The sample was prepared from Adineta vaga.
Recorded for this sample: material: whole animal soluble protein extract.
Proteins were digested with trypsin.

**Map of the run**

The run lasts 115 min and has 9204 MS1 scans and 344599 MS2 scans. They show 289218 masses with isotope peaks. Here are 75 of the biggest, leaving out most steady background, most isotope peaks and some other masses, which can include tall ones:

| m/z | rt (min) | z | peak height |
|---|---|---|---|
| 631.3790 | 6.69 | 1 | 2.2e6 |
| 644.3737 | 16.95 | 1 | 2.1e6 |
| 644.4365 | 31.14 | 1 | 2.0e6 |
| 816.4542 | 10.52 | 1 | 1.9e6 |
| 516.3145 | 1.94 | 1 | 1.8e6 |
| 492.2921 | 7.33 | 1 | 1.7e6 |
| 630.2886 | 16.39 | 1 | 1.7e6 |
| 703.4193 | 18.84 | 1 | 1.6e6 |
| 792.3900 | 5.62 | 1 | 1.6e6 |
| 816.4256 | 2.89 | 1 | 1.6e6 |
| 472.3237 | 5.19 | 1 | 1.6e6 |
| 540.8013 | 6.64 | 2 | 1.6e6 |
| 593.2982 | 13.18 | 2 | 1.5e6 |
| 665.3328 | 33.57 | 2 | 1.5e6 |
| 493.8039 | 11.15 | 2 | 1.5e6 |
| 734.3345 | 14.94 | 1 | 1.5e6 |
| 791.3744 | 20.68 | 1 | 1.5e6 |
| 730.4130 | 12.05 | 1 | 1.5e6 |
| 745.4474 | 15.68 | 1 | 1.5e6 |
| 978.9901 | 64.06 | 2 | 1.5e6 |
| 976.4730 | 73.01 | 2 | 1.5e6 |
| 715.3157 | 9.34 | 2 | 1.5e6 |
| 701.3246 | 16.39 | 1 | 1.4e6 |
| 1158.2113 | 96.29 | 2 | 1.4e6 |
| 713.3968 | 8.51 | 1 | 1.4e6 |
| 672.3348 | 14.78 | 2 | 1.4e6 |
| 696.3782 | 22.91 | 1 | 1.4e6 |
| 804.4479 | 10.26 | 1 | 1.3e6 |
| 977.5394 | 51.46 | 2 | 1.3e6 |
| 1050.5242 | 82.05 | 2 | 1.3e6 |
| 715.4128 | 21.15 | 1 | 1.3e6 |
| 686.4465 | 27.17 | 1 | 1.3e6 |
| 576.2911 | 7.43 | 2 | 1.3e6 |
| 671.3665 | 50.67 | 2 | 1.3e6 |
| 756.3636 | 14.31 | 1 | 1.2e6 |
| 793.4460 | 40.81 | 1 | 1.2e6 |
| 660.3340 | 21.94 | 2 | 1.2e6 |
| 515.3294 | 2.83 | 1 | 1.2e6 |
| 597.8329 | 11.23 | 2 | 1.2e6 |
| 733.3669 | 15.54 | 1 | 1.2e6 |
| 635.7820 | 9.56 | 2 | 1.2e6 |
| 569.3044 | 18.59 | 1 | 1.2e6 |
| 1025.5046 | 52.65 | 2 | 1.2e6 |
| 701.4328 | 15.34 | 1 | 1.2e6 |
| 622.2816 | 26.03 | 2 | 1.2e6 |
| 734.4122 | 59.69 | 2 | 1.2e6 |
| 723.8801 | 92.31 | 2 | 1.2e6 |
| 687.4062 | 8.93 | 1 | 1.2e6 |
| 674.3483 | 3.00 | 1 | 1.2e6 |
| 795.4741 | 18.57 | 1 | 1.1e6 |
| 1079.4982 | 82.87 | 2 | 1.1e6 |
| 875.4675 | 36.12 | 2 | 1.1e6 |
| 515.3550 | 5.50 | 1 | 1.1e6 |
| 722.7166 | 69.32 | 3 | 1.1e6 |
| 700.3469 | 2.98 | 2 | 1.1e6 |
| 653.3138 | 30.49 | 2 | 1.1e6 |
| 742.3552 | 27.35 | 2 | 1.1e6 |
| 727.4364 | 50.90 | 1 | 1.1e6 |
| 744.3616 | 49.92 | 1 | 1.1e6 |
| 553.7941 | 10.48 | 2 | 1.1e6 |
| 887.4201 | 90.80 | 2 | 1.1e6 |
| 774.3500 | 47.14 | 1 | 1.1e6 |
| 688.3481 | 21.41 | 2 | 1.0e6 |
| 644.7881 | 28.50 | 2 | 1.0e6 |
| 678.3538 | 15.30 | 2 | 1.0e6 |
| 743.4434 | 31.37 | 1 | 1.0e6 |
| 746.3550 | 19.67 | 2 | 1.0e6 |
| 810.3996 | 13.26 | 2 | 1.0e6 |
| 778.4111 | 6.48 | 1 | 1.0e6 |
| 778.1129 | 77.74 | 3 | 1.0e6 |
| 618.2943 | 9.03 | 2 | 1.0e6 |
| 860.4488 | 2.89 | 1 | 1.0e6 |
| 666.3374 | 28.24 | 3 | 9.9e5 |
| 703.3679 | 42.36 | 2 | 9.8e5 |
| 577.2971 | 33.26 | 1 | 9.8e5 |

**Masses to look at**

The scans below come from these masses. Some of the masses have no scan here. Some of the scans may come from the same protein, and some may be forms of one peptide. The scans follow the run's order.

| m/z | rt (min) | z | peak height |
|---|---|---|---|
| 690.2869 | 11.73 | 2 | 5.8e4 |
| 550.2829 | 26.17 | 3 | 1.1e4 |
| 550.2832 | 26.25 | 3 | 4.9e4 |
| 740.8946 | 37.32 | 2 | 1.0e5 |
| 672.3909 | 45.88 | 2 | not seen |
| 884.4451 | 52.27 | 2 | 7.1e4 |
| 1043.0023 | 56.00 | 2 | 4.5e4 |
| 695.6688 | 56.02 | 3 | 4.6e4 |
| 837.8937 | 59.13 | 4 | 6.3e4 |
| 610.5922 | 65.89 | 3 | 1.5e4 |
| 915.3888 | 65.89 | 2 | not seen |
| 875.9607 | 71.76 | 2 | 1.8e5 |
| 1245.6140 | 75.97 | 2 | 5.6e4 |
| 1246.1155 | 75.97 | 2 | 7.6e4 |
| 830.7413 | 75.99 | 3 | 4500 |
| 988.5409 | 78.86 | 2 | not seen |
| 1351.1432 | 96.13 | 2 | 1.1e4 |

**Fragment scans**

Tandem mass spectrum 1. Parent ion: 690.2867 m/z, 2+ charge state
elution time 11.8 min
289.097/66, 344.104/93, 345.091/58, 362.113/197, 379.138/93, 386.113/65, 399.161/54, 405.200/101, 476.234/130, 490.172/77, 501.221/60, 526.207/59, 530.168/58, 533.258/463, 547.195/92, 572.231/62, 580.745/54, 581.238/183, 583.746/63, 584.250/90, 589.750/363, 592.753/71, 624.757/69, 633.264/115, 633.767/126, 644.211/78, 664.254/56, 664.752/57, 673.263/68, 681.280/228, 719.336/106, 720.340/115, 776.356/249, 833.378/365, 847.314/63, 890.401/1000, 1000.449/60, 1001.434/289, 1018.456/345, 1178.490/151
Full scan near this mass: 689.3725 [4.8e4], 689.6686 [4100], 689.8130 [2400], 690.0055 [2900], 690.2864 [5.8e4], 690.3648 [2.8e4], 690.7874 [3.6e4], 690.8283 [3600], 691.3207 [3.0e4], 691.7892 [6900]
Peptide call: NSC[+57.0215]QGGGWGAEEK
Match confidence: 99%
Protein: Galectin (EDS130_LOCUS32079, A0A815FGD0, Adineta ricciae)
Identified fragments: internal-C[+57.0215]Q = 289.097, b3-H2O = 344.104, b3 = 362.113, y3 = 405.200, y4 = 476.234, b4 = 490.172, y10-NH3++ = 501.221, b5-NH3 = 530.168, y5 = 533.258, b5 = 547.195, y11-H2O++ = 580.745, y11-NH3++ = 581.238, y11++ = 589.750, y12-NH3++ = 624.757, y12++ = 633.264, y12++ iso1 = 633.767, b7-NH3 = 644.211, parent-H2O++ = 681.280, y6 = 719.336, y7 = 776.356, y8 = 833.378, b8 = 847.314, y9 = 890.401, y10-H2O = 1000.449, y10-NH3 = 1001.434, y10 = 1018.456, y11 = 1178.490

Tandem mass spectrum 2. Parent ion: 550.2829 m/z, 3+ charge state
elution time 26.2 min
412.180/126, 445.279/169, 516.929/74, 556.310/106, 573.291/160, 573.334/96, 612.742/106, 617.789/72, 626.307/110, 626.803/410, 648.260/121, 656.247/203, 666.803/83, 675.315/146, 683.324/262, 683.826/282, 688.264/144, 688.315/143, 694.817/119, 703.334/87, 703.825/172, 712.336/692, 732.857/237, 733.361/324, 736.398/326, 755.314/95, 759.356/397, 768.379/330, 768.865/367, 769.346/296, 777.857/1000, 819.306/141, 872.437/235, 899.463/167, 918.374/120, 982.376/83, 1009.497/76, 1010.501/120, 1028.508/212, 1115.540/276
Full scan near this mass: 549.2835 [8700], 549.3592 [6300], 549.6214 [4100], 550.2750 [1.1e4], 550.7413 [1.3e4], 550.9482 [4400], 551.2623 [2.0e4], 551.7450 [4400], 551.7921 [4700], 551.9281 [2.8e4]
Peptide call: unassigned

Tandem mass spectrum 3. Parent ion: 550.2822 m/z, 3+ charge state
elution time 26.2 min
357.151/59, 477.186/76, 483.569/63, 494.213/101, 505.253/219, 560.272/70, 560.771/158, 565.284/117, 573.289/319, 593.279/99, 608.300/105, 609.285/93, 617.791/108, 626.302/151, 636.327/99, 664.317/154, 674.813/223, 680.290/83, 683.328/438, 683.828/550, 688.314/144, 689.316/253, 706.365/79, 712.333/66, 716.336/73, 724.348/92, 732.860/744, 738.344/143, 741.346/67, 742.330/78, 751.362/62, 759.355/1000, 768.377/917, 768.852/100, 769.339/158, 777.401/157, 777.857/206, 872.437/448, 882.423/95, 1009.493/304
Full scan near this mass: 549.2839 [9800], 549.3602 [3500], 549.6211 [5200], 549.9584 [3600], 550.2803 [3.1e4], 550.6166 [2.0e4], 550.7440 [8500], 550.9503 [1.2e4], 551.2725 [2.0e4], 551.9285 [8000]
Peptide call: no reliable match

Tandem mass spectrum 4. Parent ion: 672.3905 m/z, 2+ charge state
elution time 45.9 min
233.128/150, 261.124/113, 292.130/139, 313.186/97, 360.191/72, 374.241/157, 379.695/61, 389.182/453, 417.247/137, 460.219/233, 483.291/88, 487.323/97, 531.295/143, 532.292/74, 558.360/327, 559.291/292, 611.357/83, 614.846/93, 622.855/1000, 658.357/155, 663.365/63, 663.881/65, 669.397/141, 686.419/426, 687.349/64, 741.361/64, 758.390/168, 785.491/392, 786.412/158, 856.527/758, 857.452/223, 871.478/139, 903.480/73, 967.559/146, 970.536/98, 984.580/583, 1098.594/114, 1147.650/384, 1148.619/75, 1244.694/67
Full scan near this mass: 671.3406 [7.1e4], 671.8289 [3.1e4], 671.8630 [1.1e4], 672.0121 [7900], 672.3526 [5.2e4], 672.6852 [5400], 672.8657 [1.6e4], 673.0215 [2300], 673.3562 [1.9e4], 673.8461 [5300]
Peptide call: VPYQAVQALQVK
Match confidence: 99%
Protein: Galectin (EDS130_LOCUS32079, A0A815FGD0, Adineta ricciae)
Identified fragments: internal-PY-CO = 233.128, internal-PY = 261.124, internal-YQ = 292.130, internal-QAL = 313.186, b3 = 360.191, y3 = 374.241, internal-PYQ = 389.182, internal-PYQA = 460.219, y4 = 487.323, a5 = 531.295, y5 = 558.360, b5 = 559.291, y11++ = 622.855, b6 = 658.357, parent-NH3++ = 663.881, y6-NH3 = 669.397, y6 = 686.419, internal-PYQAVQ = 687.349, y7 = 785.491, b7 = 786.412, y8 = 856.527, b8 = 857.452, y9-NH3 = 967.559, b9 = 970.536, y9 = 984.580, b10 = 1098.594, y10 = 1147.650, y11 = 1244.694

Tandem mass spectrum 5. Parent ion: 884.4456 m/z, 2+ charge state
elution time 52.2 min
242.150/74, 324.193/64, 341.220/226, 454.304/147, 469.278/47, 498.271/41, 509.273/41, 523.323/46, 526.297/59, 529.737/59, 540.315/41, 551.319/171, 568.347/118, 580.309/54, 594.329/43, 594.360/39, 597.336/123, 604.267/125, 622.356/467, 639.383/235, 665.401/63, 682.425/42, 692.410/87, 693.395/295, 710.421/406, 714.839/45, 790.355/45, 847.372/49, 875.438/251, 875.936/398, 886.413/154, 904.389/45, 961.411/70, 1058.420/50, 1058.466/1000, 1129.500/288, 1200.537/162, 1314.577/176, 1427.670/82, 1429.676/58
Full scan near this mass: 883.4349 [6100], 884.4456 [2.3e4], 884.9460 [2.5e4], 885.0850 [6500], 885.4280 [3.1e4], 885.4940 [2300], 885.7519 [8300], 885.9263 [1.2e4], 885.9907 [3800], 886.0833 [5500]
Peptide call: QLVLNAAPGGGWGNEER
Match confidence: 99%
Protein: Galectin (EDS130_LOCUS32079, A0A815FGD0, Adineta ricciae)
Identified fragments: b2 = 242.150, b3-NH3 = 324.193, b3 = 341.220, b4 = 454.304, y10++ = 529.737, b5-NH3 = 551.319, b5 = 568.347, y5 = 604.267, b6-NH3 = 622.356, b6 = 639.383, a7 = 682.425, b7-H2O = 692.410, b7-NH3 = 693.395, b7 = 710.421, y6 = 790.355, y7 = 847.372, parent-H2O++ = 875.438, parent-NH3++ = 875.936, y8 = 904.389, y9 = 961.411, y10 = 1058.466, y11 = 1129.500, y12 = 1200.537, y13 = 1314.577, y14 = 1427.670

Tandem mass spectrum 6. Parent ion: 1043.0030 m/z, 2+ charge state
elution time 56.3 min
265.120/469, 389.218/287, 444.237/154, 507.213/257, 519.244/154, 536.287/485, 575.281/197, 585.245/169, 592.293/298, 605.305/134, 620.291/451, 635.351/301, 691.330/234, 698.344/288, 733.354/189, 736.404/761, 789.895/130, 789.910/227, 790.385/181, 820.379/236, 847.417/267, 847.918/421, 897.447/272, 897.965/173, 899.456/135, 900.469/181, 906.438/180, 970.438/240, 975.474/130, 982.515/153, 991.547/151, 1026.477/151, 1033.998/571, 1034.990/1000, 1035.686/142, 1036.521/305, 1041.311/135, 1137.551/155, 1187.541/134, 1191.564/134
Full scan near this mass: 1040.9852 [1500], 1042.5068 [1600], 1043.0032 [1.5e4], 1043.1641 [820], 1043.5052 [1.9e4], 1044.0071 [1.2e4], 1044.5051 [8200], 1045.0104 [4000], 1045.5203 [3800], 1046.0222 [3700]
Peptide call: YEVDLAEQTHYTVFNQK
Match confidence: 99%
Protein: Translation elongation factor EF1B beta/delta subunit guanine nucleotide exchange domain-containing protein (XAT740_LOCUS48664, A0A816BGL2, Adineta ricciae)
Identified fragments: a2 = 265.120, y3 = 389.218, b4 = 507.213, y4 = 536.287, b5 = 620.291, y5 = 635.351, b6 = 691.330, y12++ = 733.354, y6 = 736.404, y13++ = 789.895, b7 = 820.379, y14++ = 847.417, y14++ iso1 = 847.918, y7 = 899.456, parent-H2O++ = 1033.998, y8 = 1036.521, y9 = 1137.551

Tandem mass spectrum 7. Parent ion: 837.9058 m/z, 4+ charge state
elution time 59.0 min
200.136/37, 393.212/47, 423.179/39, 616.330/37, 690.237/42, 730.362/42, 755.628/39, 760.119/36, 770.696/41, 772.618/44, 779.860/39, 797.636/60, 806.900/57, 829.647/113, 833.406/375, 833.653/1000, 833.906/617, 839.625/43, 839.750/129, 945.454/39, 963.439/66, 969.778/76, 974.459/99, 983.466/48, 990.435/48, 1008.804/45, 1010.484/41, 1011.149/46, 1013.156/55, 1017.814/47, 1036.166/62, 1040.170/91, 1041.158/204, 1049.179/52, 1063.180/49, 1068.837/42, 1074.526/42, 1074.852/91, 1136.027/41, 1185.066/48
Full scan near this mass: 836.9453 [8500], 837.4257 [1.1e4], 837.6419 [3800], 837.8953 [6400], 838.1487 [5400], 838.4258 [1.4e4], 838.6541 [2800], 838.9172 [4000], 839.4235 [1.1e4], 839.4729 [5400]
Peptide call: none found

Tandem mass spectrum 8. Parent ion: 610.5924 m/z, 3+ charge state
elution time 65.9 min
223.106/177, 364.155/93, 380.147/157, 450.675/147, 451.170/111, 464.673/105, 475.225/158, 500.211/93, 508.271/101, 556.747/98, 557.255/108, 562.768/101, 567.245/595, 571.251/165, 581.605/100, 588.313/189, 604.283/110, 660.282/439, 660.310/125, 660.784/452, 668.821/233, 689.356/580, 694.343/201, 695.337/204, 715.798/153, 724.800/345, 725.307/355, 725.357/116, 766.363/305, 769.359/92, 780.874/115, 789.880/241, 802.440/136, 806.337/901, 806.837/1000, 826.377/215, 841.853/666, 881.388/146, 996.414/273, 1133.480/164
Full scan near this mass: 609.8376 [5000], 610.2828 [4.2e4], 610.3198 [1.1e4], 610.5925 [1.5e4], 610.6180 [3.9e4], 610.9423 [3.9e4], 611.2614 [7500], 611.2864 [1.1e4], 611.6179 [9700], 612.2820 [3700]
Peptide call: FAYEWHDDSGNWFR
Match confidence: 99%
Protein: 50S ribosomal protein L21 (IZO911_LOCUS38988, A0A819MUR7, Adineta steineri)
Identified fragments: y3 = 508.271, y9++ = 567.245, y10++ = 660.282, y10++ iso1 = 660.784, y11-H2O++ = 715.798, y11++ = 724.800, y11++ iso1 = 725.307, y6 = 766.363, y12++ = 806.337, y12++ iso1 = 806.837, y13++ = 841.853, y7 = 881.388, y8 = 996.414, y9 = 1133.480

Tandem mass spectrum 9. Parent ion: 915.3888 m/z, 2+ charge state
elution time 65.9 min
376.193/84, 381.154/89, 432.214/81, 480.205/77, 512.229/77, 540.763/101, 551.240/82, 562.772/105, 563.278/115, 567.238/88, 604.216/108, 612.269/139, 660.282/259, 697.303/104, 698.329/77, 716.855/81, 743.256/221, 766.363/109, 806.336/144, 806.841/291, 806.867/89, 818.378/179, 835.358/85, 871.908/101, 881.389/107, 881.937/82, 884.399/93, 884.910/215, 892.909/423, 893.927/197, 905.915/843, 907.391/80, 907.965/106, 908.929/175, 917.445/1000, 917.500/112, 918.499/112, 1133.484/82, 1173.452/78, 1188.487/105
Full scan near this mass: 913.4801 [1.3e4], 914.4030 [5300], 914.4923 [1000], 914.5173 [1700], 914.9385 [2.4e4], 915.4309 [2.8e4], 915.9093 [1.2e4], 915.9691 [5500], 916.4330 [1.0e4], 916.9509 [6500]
Same neutral mass as scan 8, in a different charge state and at about the same time. Shared peaks include scan 8's y6, y7, y9, y9++, y10++ and y12++.
Peptide call: FAYEWHDDSGNWFR
Match confidence: 90%
Protein: 50S ribosomal protein L21 (IZO911_LOCUS38988, A0A819MUR7, Adineta steineri)
Identified fragments: y9++ = 567.238, y10++ = 660.282, b5 = 697.303, y6 = 766.363, y12++ = 806.336, y7 = 881.389, y9 = 1133.484

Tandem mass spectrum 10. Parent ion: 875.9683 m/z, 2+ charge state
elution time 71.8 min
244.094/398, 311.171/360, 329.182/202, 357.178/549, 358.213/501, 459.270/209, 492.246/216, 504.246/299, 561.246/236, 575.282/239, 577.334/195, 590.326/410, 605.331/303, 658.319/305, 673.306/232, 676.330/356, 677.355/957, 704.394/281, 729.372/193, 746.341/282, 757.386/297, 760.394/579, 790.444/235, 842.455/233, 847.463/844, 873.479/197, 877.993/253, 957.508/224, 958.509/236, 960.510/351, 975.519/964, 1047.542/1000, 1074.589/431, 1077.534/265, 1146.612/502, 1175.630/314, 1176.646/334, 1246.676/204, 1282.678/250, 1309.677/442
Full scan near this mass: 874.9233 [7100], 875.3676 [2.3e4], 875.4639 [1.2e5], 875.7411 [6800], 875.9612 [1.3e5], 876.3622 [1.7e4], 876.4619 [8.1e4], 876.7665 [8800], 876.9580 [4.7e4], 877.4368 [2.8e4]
Peptide call: ISQIYVSSLDSVINGR
Match confidence: 99%
Protein: Acetoacetate decarboxylase (EDS130_LOCUS9041, A0A813YMU8, Adineta ricciae)
Identified fragments: b3-H2O = 311.171, b3 = 329.182, y4 = 459.270, internal-SQIY = 492.246, a5 = 577.334, b5 = 605.331, b6 = 704.394, y7 = 760.394, y8 = 873.479, y9 = 960.510, y10 = 1047.542, y11 = 1146.612, y12 = 1309.677
Probable second peptide in the scan: DQLFATVQGISGTGSLR, 2+, precursor 875.46. Ions: b2 = 244.094, b3 = 357.178, b4 = 504.246, b5 = 575.282, y6 = 590.326, b6 = 676.330, y7 = 677.355, y8 = 790.444, y9 = 847.463, y10 = 975.519, y11 = 1074.589, y12 = 1175.630, y13 = 1246.676

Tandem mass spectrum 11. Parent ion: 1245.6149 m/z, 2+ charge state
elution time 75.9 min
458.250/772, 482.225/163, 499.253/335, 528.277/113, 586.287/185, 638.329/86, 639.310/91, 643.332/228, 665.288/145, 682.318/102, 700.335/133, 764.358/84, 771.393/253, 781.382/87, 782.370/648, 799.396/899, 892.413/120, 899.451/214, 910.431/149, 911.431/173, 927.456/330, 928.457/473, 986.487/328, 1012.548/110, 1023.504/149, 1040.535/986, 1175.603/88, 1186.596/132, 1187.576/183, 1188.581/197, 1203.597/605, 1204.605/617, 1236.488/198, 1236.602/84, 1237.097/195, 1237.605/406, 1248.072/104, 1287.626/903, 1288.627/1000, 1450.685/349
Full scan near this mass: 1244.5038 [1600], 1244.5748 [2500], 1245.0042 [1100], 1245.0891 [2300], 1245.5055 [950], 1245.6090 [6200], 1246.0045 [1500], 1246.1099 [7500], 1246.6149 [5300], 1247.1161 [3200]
Peptide call: GDLN[+0.9840]LADVQIYPGFSQQGQPWR
Match confidence: 80%
Protein: Galectin (EDS130_LOCUS32079, A0A815FGD0, Adineta ricciae), if the peptide is right
Identified fragments: y3 = 458.250, y5 = 643.332, y6 = 771.393, b8-H2O = 781.382, b8-NH3 = 782.370, b8 = 799.396, y7 = 899.451, b9-NH3 = 910.431, b9-NH3 iso1 = 911.431, b9 = 927.456, y8 = 986.487, b10-NH3 = 1023.504, b10 = 1040.535, a11 = 1175.603, b11 = 1203.597, b11 iso1 = 1204.605, parent-H2O++ = 1236.602, parent-NH3++ = 1237.097, parent-NH3++ iso1 = 1237.605, y11 = 1287.626, y11 iso1 = 1288.627, y12 = 1450.685

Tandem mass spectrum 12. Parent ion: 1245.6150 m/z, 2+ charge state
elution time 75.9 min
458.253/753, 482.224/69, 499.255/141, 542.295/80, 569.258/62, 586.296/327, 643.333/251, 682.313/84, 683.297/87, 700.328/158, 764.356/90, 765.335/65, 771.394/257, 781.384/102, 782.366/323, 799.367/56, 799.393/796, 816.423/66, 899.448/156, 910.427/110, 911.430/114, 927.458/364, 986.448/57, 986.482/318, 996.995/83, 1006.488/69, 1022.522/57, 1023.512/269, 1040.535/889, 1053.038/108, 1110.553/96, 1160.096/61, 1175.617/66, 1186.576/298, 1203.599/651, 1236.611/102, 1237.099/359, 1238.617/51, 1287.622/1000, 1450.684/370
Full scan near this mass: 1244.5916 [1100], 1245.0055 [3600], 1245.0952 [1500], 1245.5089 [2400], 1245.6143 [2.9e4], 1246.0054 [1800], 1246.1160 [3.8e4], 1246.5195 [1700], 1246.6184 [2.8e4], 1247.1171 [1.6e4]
Peptide call: GDLN[+0.9840]LADVQIYPGFSQQGQPWR
Match confidence: 85%
Protein: Galectin (EDS130_LOCUS32079, A0A815FGD0, Adineta ricciae)
Identified fragments: y3 = 458.253, y5 = 643.333, b7-H2O = 682.313, b7-NH3 = 683.297, b7 = 700.328, y6 = 771.394, b8-H2O = 781.384, b8-NH3 = 782.366, b8 = 799.393, y7 = 899.448, b9-NH3 = 910.427, b9-NH3 iso1 = 911.430, b9 = 927.458, y8 = 986.482, b10-H2O = 1022.522, b10-NH3 = 1023.512, b10 = 1040.535, b11-NH3 = 1186.576, b11 = 1203.599, parent-H2O++ = 1236.611, parent-NH3++ = 1237.099, y11 = 1287.622, y12 = 1450.684

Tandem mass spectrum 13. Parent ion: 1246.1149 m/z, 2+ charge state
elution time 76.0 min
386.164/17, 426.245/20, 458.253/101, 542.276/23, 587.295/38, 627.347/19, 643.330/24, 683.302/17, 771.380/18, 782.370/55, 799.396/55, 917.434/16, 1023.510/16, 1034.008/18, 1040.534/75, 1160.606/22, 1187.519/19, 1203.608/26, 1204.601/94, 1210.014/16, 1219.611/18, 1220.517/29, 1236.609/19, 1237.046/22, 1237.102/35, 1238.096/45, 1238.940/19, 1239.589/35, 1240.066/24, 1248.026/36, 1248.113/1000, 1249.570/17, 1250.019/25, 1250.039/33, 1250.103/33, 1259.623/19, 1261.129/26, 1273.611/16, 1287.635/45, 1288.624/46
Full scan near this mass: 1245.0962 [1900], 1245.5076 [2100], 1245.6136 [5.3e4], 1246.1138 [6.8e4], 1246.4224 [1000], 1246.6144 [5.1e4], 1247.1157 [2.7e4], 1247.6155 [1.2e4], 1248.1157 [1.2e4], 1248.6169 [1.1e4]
Peptide call: GDLN[+0.9840]LADVQIYPGFSQQGQPWR picked at isotope +1
Match confidence: 55%
Protein: Galectin (EDS130_LOCUS32079, A0A815FGD0, Adineta ricciae), if the peptide is right
Identified fragments: y3 = 458.253, y5 = 643.330, b7-NH3 = 683.302, y6 = 771.380, b8-NH3 = 782.370, b8 = 799.396, b10-NH3 = 1023.510, b10 = 1040.534, b11 = 1203.608, b11 iso1 = 1204.601, parent-H2O++ = 1236.609, parent-NH3++ = 1237.102, y11 = 1287.635

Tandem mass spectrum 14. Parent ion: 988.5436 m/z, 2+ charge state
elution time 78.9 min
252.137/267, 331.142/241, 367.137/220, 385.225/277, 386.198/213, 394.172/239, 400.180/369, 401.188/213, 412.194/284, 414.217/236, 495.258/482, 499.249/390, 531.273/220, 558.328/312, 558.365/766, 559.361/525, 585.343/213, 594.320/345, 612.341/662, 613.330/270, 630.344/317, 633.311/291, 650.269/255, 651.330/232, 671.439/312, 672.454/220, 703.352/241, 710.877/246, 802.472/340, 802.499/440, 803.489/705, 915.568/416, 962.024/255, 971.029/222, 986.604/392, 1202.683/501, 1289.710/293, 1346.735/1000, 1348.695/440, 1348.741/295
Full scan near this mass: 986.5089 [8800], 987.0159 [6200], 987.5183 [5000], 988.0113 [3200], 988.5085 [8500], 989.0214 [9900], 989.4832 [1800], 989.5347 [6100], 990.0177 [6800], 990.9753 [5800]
Peptide call: no peptide assigned

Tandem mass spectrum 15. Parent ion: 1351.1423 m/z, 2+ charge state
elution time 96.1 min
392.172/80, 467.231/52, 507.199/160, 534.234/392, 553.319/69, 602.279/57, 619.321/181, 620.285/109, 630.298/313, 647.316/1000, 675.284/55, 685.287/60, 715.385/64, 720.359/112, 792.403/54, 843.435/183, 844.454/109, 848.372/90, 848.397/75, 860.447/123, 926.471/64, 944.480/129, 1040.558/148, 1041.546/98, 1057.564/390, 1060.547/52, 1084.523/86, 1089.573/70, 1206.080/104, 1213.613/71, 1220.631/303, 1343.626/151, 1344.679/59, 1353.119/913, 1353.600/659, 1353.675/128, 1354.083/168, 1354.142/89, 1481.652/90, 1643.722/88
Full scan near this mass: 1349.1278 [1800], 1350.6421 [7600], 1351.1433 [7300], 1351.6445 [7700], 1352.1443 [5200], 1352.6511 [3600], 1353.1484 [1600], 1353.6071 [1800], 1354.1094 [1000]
Peptide call: no reliable match

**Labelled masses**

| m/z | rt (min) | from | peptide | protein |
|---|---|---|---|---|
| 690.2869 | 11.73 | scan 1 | NSC[+57.0215]QGGGWGAEEK | Galectin (A0A815FGD0) |
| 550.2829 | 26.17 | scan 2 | unknown | - |
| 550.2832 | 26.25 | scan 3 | unknown | - |
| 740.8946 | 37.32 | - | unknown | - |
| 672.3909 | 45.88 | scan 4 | VPYQAVQALQVK | Galectin (A0A815FGD0) |
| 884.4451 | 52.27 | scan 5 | QLVLNAAPGGGWGNEER | Galectin (A0A815FGD0) |
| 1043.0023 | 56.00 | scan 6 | YEVDLAEQTHYTVFNQK | Translation elongation factor EF1B beta/delta subunit guanine nucleotide exchange domain-containing protein (A0A816BGL2) |
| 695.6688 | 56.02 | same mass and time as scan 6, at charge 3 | YEVDLAEQTHYTVFNQK | Translation elongation factor EF1B beta/delta subunit guanine nucleotide exchange domain-containing protein (A0A816BGL2) |
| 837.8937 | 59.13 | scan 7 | unknown | - |
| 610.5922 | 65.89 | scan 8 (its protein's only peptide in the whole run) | FAYEWHDDSGNWFR | 50S ribosomal protein L21 (A0A819MUR7) (rests on one peptide) |
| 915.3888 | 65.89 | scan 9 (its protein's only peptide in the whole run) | FAYEWHDDSGNWFR | 50S ribosomal protein L21 (A0A819MUR7) (rests on one peptide) |
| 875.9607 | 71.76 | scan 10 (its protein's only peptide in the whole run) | ISQIYVSSLDSVINGR | Acetoacetate decarboxylase (A0A813YMU8) (rests on one peptide) |
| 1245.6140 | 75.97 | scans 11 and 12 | GDLN[+0.9840]LADVQIYPGFSQQGQPWR | Galectin (A0A815FGD0) |
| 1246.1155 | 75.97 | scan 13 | GDLN[+0.9840]LADVQIYPGFSQQGQPWR picked at isotope +1 (uncertain) | Galectin (A0A815FGD0), if the peptide is right |
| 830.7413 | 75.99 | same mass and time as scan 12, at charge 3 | GDLN[+0.9840]LADVQIYPGFSQQGQPWR | Galectin (A0A815FGD0) |
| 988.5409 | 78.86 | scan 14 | unknown | - |
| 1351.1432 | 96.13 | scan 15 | unknown | - |

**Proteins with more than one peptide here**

- Scans 1, 4, 5 and 12: 4 peptides of Galectin (EDS130_LOCUS32079, A0A815FGD0, Adineta ricciae). These scans cover residues 62-78, 128-149, 209-221 and 260-271 of its 282 residues. Scans 11 and 13 may belong here too.